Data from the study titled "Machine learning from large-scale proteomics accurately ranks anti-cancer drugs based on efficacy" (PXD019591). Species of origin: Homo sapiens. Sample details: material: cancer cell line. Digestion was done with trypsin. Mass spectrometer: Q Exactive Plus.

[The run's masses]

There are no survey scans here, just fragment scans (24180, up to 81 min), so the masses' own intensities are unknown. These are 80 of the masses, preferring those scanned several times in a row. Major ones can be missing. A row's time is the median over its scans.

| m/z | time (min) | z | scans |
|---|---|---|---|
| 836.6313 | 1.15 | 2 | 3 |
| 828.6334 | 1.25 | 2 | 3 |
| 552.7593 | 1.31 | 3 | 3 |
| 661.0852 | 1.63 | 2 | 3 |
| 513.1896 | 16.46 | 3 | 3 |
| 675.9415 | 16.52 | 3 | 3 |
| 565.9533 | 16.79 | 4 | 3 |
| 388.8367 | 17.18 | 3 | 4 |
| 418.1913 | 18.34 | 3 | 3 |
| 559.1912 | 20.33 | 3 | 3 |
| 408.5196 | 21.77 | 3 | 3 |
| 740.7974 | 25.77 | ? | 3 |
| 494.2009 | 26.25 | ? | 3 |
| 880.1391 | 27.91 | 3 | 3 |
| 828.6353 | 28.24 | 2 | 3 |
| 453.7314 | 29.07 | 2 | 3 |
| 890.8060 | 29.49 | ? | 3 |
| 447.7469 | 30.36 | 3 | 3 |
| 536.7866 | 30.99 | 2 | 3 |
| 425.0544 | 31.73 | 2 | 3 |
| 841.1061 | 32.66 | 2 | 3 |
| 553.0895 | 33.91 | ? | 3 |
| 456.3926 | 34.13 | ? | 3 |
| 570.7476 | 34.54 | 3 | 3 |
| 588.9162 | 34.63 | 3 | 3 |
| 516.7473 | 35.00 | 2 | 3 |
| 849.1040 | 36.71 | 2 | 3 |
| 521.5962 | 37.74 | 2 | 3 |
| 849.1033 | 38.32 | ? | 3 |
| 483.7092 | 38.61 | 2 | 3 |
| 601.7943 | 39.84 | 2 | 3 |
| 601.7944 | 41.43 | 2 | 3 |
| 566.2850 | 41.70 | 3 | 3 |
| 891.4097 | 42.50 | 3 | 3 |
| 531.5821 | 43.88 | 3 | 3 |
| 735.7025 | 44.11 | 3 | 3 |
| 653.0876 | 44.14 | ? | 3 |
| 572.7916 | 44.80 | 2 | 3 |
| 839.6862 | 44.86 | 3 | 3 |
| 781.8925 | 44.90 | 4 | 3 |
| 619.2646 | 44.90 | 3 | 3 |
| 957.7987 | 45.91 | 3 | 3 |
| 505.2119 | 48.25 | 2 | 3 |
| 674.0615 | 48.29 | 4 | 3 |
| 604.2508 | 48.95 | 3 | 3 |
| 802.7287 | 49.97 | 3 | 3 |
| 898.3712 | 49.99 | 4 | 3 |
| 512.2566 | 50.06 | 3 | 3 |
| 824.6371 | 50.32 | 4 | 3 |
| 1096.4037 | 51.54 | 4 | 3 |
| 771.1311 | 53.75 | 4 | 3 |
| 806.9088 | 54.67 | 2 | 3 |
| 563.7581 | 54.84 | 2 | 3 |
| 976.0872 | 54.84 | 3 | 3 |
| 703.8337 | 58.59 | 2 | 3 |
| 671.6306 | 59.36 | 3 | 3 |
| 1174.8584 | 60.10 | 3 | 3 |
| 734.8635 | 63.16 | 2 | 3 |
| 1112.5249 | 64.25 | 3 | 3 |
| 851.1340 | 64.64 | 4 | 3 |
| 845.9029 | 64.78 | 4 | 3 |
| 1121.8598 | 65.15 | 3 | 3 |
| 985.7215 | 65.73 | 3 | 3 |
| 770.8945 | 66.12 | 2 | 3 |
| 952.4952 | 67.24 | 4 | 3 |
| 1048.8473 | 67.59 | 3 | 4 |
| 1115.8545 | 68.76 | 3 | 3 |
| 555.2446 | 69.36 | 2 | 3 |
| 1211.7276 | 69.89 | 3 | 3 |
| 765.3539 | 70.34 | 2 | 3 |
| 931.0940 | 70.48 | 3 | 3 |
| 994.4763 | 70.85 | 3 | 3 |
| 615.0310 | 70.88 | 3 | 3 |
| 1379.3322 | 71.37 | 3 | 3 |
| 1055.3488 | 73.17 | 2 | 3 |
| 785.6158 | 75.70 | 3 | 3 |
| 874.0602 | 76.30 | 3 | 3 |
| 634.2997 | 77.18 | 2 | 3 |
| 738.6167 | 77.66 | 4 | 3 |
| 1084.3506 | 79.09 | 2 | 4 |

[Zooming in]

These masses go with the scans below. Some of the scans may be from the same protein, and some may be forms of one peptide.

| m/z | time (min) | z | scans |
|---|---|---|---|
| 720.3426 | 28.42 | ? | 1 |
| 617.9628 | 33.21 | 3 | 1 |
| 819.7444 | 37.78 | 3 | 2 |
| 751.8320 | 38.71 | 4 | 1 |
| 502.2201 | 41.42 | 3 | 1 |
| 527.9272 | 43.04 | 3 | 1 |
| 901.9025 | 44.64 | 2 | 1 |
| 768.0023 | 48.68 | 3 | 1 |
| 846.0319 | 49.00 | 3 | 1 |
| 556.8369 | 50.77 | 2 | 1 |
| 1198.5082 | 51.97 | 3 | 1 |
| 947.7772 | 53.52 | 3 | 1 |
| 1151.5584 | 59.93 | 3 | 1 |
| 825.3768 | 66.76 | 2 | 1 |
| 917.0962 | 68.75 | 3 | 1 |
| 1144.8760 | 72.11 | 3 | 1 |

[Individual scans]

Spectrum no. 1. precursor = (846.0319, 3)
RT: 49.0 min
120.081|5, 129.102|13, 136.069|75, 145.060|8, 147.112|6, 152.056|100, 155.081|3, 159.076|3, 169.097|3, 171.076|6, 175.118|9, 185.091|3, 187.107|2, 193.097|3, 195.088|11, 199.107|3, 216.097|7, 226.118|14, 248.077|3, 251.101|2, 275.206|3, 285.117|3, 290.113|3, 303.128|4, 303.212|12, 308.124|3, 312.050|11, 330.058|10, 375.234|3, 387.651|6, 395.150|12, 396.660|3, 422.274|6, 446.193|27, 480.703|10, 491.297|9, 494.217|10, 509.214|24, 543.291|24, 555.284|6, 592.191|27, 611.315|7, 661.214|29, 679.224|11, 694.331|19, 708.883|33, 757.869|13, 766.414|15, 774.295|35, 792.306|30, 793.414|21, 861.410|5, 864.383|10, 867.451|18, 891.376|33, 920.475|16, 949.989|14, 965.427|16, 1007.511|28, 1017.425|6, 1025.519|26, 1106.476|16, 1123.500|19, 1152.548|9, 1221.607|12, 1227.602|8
Shortlist:
#1 HGS[Phospho]MVSLVSGASGYSATSTSS[Phospho]FKK: more likely than not
#2 HGS[Phospho]MVSLVSGASGYSATSTS[Phospho]SFKK: less likely
#3 HGS[Phospho]MVSLVSGASGYSATST[Phospho]SSFKK: less likely
The fragments leave the site open.
Fragment ions (first sequence): y1 147.112 | y2 275.206 | y3 422.274 | y7 864.383 | y8 965.427 | y10 1123.500 | b2 195.088 | b5 592.191 | b6 679.224 | b7 792.306 | b7 2+ 396.660 | b8 891.376 | b8 2+ 446.193 | b11 1106.476 | y1-H2O 129.102 | y4-H3PO4 491.297 | y7-H3PO4 766.414 | y8-H3PO4 867.451 | y10-H3PO4 1025.519 | b4-H3PO4 395.150 | b5-H3PO4 494.217 | b6-H2O 661.214 | b7-H3PO4 694.331 | b7-H2O 774.295 | b7-H2O 2+ 387.651 | b8-H3PO4 793.414 | b9-H2O 2+ 480.703 | b10-H2O 1017.425 | b10-H2O 2+ 509.214 | b13-H3PO4 1152.548 | int SG 145.060 | int AS 159.076 | int VS-H2O 169.097 | int VS 187.107 | int SGA 216.097 | int YS 251.101 | int SGY-H2O 290.113 | int SGAS 303.128 | int SGY 308.124 | F immonium 120.081

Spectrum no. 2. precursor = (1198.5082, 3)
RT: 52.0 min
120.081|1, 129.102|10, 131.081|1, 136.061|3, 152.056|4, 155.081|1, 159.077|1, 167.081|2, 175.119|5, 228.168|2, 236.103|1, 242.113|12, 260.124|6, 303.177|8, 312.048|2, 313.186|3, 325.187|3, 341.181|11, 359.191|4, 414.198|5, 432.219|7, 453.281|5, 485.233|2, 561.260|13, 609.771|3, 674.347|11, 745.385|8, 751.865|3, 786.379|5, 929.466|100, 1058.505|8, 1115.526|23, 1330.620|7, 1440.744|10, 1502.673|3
Shortlist:
#1 SATVKPGAVGAGEFVS[Phospho]PC[Carbamidomethyl]ES[Phospho]GDNTGEPSALEEQR: highly likely
Fragment ions: y1 175.119 | y2 303.177 | y3 432.219 | y4 561.260 | y5 674.347 | y6 745.385 | y8 929.466 | y9 1058.505 | y10 1115.526 | y12 1330.620 | y14 1502.673 | b2 159.077 | b3 260.124 | b4 359.191 | b3-H2O 242.113 | b4-H2O 341.181 | b16-H3PO4 1440.744 | a2 131.081 | int PG 155.081 | int VK 228.168 | int PGAV 325.187 | F immonium 120.081

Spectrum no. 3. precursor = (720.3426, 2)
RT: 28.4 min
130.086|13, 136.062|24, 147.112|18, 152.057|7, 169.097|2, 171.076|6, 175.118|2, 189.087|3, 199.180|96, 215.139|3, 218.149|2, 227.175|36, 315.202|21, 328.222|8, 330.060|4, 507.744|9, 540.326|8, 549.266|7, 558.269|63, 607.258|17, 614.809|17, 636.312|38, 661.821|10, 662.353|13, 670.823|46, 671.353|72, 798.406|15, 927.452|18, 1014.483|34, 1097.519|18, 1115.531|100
Shortlist:
#1 LITSEEERS[Phospho]PAK: almost certain
Fragment ions: y1 147.112 | y2 218.149 | y3 315.202 | y10 2+ 607.258 | b2 227.175 | b3 328.222 | y1-NH3 130.086 | y5-H3PO4 540.326 | y7-H3PO4 798.406 | y8-H3PO4 927.452 | y9-H3PO4 1014.483 | y9-H3PO4 2+ 507.744 | y10-H3PO4 1115.531 | y10-H3PO4 2+ 558.269 | y11-H3PO4 2+ 614.809 | a2 199.180 | precursor-H3PO4 2+ 671.353 | int PA 169.097 | int TS-H2O 171.076 | int TS 189.087 | int IT 215.139

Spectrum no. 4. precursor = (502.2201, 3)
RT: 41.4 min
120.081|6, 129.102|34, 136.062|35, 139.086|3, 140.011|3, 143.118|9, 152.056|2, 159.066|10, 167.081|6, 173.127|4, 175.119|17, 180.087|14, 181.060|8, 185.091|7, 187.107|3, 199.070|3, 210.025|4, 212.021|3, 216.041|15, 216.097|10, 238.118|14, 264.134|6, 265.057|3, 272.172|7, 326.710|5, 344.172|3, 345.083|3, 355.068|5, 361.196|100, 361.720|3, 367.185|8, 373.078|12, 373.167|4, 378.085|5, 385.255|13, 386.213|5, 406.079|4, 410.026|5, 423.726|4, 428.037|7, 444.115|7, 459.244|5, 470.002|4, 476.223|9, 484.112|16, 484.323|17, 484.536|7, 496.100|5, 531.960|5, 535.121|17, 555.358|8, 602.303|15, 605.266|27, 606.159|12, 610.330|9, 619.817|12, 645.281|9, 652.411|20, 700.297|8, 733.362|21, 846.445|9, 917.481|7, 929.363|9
Shortlist:
#1 SQY[Phospho]EALKEDWR: almost certain
Fragment ions: y1 175.119 | y2 361.196 | y3 476.223 | y4 605.266 | y5 733.362 | y5 2+ 367.185 | y6 846.445 | y6 2+ 423.726 | y7 917.481 | y7 2+ 459.244 | y9 2+ 645.281 | b2 216.097 | y2-NH3 344.172 | y10-H2O 2+ 700.297 | b2-NH3 199.070 | int Y[Phospho]EA 444.115 | Y(ph) immonium 216.041

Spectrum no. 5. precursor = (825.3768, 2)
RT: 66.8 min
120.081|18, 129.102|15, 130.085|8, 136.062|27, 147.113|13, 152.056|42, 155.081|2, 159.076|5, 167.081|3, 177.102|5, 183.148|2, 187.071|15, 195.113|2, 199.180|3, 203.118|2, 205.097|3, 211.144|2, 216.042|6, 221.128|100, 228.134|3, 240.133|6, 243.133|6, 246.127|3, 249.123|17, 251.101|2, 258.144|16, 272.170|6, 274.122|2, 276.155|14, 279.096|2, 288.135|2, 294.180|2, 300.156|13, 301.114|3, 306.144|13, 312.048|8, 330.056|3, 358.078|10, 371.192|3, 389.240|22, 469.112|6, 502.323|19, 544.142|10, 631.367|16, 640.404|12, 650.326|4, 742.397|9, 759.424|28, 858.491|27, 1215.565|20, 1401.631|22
Shortlist:
#1 TFGENY[Phospho]VQELLEK: almost certain
Fragment ions: y1 147.113 | y2 276.155 | y3 389.240 | y4 502.323 | y5 631.367 | y6 759.424 | y7 858.491 | y9 1215.565 | y11 1401.631 | b2 249.123 | b3 306.144 | y1-H2O 129.102 | y1-NH3 130.085 | y2-H2O 258.144 | y6-NH3 742.397 | b3-H2O 288.135 | a2 221.128 | int GE-CO 159.076 | int FG-CO 177.102 | int GE 187.071 | int FG 205.097 | int VQ 228.134 | int EL 243.133 | int GEN 301.114 | int NY[Phospho] 358.078 | int QEL 371.192 | int GENY[Phospho] 544.142 | F immonium 120.081 | Y(ph) immonium 216.042

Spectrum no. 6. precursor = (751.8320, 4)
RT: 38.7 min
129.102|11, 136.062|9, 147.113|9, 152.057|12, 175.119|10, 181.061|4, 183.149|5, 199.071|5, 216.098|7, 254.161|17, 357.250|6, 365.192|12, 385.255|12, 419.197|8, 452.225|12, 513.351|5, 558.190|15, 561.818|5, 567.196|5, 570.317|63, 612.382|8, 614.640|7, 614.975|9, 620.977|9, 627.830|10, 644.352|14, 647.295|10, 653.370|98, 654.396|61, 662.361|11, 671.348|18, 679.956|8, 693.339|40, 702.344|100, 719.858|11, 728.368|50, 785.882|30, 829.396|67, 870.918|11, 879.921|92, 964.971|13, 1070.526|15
Shortlist:
#1 QSSEEHS[Phospho]PNGLTSDNSDGQGERPLNLR: more likely than not
#2 QSS[Phospho]EEHSPNGLTSDNSDGQGERPLNLR: less likely
The fragments leave the site open.
Fragment ions (first sequence): y1 175.119 | y5 612.382 | y10 2+ 570.317 | y11 2+ 627.830 | y12 2+ 671.348 | y13 2+ 728.368 | y14 2+ 785.882 | y15 2+ 829.396 | y16 2+ 879.921 | y18 2+ 964.971 | y20 2+ 1070.526 | b2 216.098 | b10 2+ 567.196 | y13-NH3 2+ 719.858 | y16-H2O 2+ 870.918 | b2-NH3 199.071 | b10-H2O 2+ 558.190 | int RP 254.161

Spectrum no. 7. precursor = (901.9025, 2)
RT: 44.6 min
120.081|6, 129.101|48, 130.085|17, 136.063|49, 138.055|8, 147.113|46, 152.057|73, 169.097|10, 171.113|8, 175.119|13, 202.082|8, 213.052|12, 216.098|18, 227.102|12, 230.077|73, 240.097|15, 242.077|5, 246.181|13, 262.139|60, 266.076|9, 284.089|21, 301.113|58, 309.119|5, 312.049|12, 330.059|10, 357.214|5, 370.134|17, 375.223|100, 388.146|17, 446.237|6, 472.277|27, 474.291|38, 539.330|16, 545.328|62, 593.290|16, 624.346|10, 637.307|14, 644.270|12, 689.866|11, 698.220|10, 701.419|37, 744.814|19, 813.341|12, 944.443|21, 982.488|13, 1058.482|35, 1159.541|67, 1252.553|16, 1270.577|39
Shortlist:
#1 NDASQQTNY[Phospho]GVAVLDK: almost certain
Fragment ions: y1 147.113 | y2 262.139 | y3 375.223 | y4 474.291 | y5 545.328 | y7 701.419 | y8 944.443 | y9 1058.482 | y10 1159.541 | b2 230.077 | b3 301.113 | b4 388.146 | y1-H2O 129.101 | y1-NH3 130.085 | y3-H2O 357.214 | y11-NH3 1270.577 | b2-NH3 213.052 | b3-NH3 284.089 | b4-H2O 370.134 | a2 202.082 | int VA 171.113 | int SQ 216.098

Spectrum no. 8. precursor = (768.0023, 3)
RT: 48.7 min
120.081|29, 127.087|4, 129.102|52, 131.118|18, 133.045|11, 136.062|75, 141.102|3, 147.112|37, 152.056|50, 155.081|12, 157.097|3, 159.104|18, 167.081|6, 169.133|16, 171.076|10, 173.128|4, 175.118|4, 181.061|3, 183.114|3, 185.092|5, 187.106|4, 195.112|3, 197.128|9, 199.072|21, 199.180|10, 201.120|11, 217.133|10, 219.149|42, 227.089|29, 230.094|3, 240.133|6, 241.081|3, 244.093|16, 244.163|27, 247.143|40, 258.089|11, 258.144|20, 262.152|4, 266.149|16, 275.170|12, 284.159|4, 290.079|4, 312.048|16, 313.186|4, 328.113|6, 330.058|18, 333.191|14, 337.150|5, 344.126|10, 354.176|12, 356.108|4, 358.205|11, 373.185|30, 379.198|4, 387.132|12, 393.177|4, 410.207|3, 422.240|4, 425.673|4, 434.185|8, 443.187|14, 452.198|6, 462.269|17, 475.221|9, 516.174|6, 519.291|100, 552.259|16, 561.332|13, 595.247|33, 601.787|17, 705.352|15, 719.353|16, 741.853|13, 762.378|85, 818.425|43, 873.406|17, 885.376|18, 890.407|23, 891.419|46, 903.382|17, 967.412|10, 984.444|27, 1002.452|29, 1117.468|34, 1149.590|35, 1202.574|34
Shortlist:
#1 QDKPMDTSVLS[Phospho]EEGGEPFQK: almost certain
Fragment ions: y1 147.112 | y2 275.170 | y3 422.240 | y4 519.291 | y6 705.352 | y7 762.378 | y8 891.419 | b2 244.093 | b8 903.382 | b8 2+ 452.198 | b9 1002.452 | y1-H2O 129.102 | y2-NH3 258.144 | y7-NH3 2+ 373.185 | y8-H2O 873.406 | y11-H3PO4 1202.574 | y11-H3PO4 2+ 601.787 | b3-H2O 354.176 | b8-H2O 885.376 | b8-H2O 2+ 443.187 | b9-H2O 984.444 | int PMD 344.126 | F immonium 120.081

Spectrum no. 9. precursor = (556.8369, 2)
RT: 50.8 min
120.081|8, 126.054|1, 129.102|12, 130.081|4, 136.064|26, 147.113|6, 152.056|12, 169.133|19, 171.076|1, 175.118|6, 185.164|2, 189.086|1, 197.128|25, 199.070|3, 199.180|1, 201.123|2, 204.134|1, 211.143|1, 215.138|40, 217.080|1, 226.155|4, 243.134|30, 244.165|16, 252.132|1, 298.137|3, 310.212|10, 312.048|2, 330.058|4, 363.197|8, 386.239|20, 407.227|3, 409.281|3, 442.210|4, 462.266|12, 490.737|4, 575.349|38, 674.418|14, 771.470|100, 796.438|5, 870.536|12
Shortlist:
#1 EIVPVLVSTR: almost certain
Fragment ions: y1 175.118 | y3 363.197 | y4 462.266 | y5 575.349 | y6 674.418 | y7 771.470 | y7 2+ 386.239 | y8 870.536 | b2 243.134 | a2 215.138 | int VP-CO 169.133 | int ST-H2O 171.076 | int ST 189.086 | int VP 197.128 | int IVP 310.212 | int IVPV 409.281

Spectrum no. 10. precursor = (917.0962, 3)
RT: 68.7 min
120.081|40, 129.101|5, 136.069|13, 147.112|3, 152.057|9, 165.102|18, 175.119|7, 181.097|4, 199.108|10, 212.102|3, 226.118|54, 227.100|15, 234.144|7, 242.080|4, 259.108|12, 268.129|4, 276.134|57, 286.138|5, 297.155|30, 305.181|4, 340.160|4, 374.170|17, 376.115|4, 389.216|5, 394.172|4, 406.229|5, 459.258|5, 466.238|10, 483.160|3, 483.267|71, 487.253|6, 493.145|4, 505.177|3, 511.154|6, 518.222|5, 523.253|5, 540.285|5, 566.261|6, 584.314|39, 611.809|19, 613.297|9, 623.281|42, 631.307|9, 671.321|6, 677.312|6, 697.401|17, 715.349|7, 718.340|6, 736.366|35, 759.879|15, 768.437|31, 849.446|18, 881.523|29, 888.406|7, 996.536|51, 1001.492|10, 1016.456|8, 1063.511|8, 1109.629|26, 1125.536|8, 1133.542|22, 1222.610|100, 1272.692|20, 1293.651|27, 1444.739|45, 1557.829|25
Shortlist:
#1 TPSYS[Phospho]ISSTLNPQAPEFILGC[Carbamidomethyl]TASK: about even
#2 TPSYSIS[Phospho]STLNPQAPEFILGC[Carbamidomethyl]TASK: less likely
#3 T[Phospho]PSYSISSTLNPQAPEFILGC[Carbamidomethyl]TASK: less likely
#4 TPSYSISST[Phospho]LNPQAPEFILGC[Carbamidomethyl]TASK: less likely
The fragments leave the site open.
Fragment ions (first sequence): y1 147.112 | y2 234.144 | y3 305.181 | y4 406.229 | y5 566.261 | y6 623.281 | y7 736.366 | y8 849.446 | y11 1222.610 | y11 2+ 611.809 | y12 1293.651 | y14 2+ 759.879 | b2 199.108 | b3 286.138 | y1-H2O 129.101 | b2-H2O 181.097 | b3-H2O 268.129 | b5-H3PO4 518.222 | b6-H3PO4 631.307 | b7-H3PO4 718.340 | b11-H3PO4 1133.542 | int PQA 297.155 | int NPQ 340.160 | int PEF 374.170 | int PEFI 487.253 | int PQAPE 523.253 | F immonium 120.081

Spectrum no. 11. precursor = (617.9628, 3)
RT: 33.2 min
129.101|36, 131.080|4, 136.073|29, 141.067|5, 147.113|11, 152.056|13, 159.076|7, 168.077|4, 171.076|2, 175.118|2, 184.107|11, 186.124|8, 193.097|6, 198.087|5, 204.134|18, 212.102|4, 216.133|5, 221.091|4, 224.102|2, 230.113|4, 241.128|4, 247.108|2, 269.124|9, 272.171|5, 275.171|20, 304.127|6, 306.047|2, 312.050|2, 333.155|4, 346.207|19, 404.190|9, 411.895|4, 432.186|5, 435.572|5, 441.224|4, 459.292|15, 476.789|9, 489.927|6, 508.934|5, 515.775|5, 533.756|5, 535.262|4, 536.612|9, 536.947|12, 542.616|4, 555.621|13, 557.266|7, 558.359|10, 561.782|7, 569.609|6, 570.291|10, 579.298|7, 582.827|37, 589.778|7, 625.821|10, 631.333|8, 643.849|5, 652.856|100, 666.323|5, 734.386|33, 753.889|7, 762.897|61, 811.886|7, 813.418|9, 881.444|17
Shortlist:
#1 AGTGYAS[Phospho]PDRTHVLAAGK: almost certain
Fragment ions: y1 147.113 | y2 204.134 | y3 275.171 | y4 346.207 | y5 459.292 | y6 558.359 | y9 2+ 476.789 | y11 2+ 582.827 | y12 2+ 666.323 | y15 2+ 811.886 | b3 230.113 | y1-H2O 129.101 | y2-H2O 186.124 | y13-H3PO4 2+ 652.856 | y14-H3PO4 2+ 734.386 | y15-H3PO4 2+ 762.897 | y16-H3PO4 2+ 813.418 | b3-H2O 212.102 | b4-H2O 269.124 | b5-H2O 432.186 | int GT-CO 131.080 | int GT-H2O 141.067 | int GT 159.076 | int GY-CO 193.097 | int GY 221.091

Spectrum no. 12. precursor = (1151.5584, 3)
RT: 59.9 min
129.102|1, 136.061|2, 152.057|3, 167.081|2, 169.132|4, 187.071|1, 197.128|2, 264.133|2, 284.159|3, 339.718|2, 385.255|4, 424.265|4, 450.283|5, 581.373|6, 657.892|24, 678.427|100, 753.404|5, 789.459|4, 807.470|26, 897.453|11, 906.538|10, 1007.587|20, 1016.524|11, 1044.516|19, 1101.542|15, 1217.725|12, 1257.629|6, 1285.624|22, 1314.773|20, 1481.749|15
Shortlist:
#1 RGPLSQNGSFGPSPVSGGEC[Carbamidomethyl]S[Phospho]PPLTVEPPVRPL: about even
#2 RGPLSQNGSFGPSPVS[Phospho]GGEC[Carbamidomethyl]SPPLTVEPPVRPL: less likely
The fragments leave the site open.
Fragment ions (first sequence): y3 385.255 | y5 581.373 | y6 678.427 | y6 2+ 339.718 | y7 807.470 | y8 906.538 | y9 1007.587 | y11 1217.725 | y12 1314.773 | y12 2+ 657.892 | b4 424.265 | b7 753.404 | b9 897.453 | b10 1044.516 | b11 1101.542 | b13 1285.624 | b15 1481.749 | y7-H2O 789.459 | a10 1016.524 | a13 1257.629 | int PV-CO 169.132 | int GE 187.071 | int PV 197.128 | int SPV 284.159 | int PPVR 450.283

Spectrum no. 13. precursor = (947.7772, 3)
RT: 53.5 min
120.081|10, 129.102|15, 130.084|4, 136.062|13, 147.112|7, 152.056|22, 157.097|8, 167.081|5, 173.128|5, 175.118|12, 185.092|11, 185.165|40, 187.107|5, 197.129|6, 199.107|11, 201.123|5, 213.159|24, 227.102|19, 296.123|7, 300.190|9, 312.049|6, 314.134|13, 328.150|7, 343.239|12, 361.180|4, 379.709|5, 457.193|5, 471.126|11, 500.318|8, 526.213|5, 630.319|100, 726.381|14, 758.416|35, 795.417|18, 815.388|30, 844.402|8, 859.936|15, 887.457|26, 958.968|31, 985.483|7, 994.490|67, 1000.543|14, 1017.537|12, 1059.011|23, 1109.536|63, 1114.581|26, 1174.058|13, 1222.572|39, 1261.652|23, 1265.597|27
Shortlist:
#1 LVSPETEAS[Phospho]EESLQFNLEKPATGER: almost certain
Fragment ions: y1 175.118 | y3 361.180 | y6 630.319 | y7 758.416 | y7 2+ 379.709 | y8 887.457 | y9 1000.543 | y10 1114.581 | y11 1261.652 | y14 2+ 795.417 | y15 2+ 859.936 | b2 213.159 | b3 300.190 | y17-H3PO4 2+ 958.968 | y18-H3PO4 2+ 994.490 | y19-H3PO4 2+ 1059.011 | y20-H3PO4 2+ 1109.536 | y21-H3PO4 2+ 1174.058 | y22-H3PO4 2+ 1222.572 | a2 185.165 | int SP-CO 157.097 | int SP-H2O 167.081 | int SL-CO 173.128 | int SP 185.092 | int VS 187.107 | int PE-CO 199.107 | int SL 201.123 | int PE 227.102 | int SPE-H2O 296.123 | int SPE 314.134 | int PET 328.150 | int PETE 457.193 | F immonium 120.081

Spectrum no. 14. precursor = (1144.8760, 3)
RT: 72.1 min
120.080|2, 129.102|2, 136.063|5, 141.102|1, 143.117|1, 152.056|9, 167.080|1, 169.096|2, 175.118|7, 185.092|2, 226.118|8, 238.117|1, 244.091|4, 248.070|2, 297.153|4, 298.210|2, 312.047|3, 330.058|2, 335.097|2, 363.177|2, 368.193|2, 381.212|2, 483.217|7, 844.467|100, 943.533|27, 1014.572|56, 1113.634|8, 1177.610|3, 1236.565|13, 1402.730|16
Shortlist:
#1 SC[Carbamidomethyl]SPS[Phospho]PVSPQVQPQAADTISDSVAVPASLLGMR: about even
#2 SC[Carbamidomethyl]SPSPVS[Phospho]PQVQPQAADTISDSVAVPASLLGMR: less likely
The fragments leave the site open.
Fragment ions (first sequence): y1 175.118 | y3 363.177 | y8 844.467 | y9 943.533 | y10 1014.572 | y11 1113.634 | y14 1402.730 | b2 248.070 | b3 335.097 | b12-H3PO4 1236.565 | int PA-CO 141.102 | int SP-H2O 167.080 | int PA 169.096 | int SP 185.092 | int PQ 226.118 | int PQA 297.153 | int PQAA 368.193 | int PVSP 381.212 | int PQAAD 483.217

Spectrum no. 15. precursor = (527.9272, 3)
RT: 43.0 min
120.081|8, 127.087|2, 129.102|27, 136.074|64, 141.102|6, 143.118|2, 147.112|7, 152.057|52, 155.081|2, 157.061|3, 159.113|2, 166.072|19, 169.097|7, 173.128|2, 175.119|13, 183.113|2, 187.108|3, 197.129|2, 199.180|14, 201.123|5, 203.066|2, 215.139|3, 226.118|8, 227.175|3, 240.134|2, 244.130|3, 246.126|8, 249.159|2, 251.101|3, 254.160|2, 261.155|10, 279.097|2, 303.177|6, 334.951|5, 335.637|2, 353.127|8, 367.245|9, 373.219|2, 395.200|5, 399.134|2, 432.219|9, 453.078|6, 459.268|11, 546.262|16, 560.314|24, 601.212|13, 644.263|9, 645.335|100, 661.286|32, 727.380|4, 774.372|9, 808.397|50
Shortlist:
#1 RPIYDYLDNGNNK: almost certain
Fragment ions: y1 147.112 | y2 261.155 | y4 432.219 | y5 546.262 | y6 661.286 | y7 774.372 | b2 254.160 | b3 367.245 | b5 645.335 | b6 808.397 | y1-H2O 129.102 | y2-NH3 244.130 | y6-NH3 644.263 | b3-H2O 2+ 175.119 | int YD-CO 251.101 | int YD 279.097 | Y immonium 136.074

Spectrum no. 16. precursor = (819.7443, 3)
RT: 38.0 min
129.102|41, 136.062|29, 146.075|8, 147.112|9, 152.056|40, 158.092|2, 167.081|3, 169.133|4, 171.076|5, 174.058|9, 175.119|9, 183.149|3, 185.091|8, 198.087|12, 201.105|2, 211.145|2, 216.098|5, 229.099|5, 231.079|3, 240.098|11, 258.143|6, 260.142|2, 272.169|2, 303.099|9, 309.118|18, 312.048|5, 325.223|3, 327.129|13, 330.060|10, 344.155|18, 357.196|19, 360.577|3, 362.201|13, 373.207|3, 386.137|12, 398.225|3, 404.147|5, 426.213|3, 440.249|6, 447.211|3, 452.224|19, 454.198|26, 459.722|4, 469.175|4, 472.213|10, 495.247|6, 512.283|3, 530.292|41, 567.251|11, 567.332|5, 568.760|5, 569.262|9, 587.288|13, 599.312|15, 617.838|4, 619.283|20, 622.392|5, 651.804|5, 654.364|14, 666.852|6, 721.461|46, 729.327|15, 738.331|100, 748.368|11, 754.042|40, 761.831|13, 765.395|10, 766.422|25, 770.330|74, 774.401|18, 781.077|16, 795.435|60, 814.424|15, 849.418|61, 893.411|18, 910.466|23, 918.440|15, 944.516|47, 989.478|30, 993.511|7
Shortlist:
#1 QSQQPMKPISPVKDPVS[Phospho]PASQK: almost certain
Fragment ions: y1 147.112 | y3 362.201 | y5 530.292 | y8 893.411 | y8 2+ 447.211 | y10 2+ 568.760 | y18 2+ 993.511 | b2 216.098 | b3 344.155 | b4 472.213 | b5 569.262 | y1-H2O 129.102 | y2-NH3 258.143 | y5-H2O 512.283 | y6-H3PO4 599.312 | y8-H3PO4 795.435 | y8-H3PO4 2+ 398.225 | y9-H3PO4 910.466 | y12-H3PO4 2+ 617.838 | y15-H3PO4 2+ 766.422 | y18-H3PO4 2+ 944.516 | b2-H2O 198.087 | b3-NH3 327.129 | b4-H2O 454.198 | b14-NH3 2+ 774.401 | int PVK 325.223 | int PMK 357.196 | int PVKD 440.249 | int PMKPI 567.332 | int PISPVK 622.392 | int PMKPIS 654.364

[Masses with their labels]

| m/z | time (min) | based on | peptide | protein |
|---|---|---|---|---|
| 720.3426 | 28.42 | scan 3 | LITSEEERS[Phospho]PAK | TP53BP1 |
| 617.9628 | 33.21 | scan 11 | AGTGYAS[Phospho]PDRTHVLAAGK | WDR62 |
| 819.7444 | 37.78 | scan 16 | QSQQPMKPISPVKDPVS[Phospho]PASQK | TP53BP1 |
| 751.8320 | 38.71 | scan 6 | QSSEEHS[Phospho]PNGLTSDNSDGQGERPLNLR (site uncertain) | NAB1 |
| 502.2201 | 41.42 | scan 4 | SQY[Phospho]EALKEDWR | TRAF3IP3 |
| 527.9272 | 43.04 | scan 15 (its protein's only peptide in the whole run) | RPIYDYLDNGNNK | NAA25 (rests on one peptide) |
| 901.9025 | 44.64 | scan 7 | NDASQQTNY[Phospho]GVAVLDK | TRAF3IP3 |
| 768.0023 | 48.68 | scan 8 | QDKPMDTSVLS[Phospho]EEGGEPFQK | TP53BP1 |
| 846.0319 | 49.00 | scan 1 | HGS[Phospho]MVSLVSGASGYSATSTSS[Phospho]FKK (site uncertain) | CERT1 |
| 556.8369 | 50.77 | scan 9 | EIVPVLVSTR | ACAT2 |
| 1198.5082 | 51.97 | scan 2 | SATVKPGAVGAGEFVS[Phospho]PC[Carbamidomethyl]ES[Phospho]GDNTGEPSALEEQR | TP53BP1 |
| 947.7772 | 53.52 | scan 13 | LVSPETEAS[Phospho]EESLQFNLEKPATGER | TP53BP1 |
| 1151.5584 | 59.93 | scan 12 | RGPLSQNGSFGPSPVSGGEC[Carbamidomethyl]S[Phospho]PPLTVEPPVRPL (site uncertain) | MIA3 |
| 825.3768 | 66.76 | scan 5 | TFGENY[Phospho]VQELLEK | PLPBP |
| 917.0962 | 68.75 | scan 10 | TPSYS[Phospho]ISSTLNPQAPEFILGC[Carbamidomethyl]TASK (only a guess) | USP10, if the peptide is right |
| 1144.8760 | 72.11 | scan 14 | SC[Carbamidomethyl]SPS[Phospho]PVSPQVQPQAADTISDSVAVPASLLGMR (site uncertain) | ANLN |

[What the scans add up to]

- Scans 2, 3, 8, 13 and 16: 5 peptides of TP53-binding protein 1 (TP53BP1, Q12888). These scans cover residues 388-407, 991-1015, 1085-1106, 1670-1681 and 1686-1719 of its 1972 residues.
- Scans 4 and 7: 2 peptides of TRAF3-interacting JNK-activating modulator (TRAF3IP3, Q9Y228). These scans cover residues 177-192 and 320-330 of its 551 residues.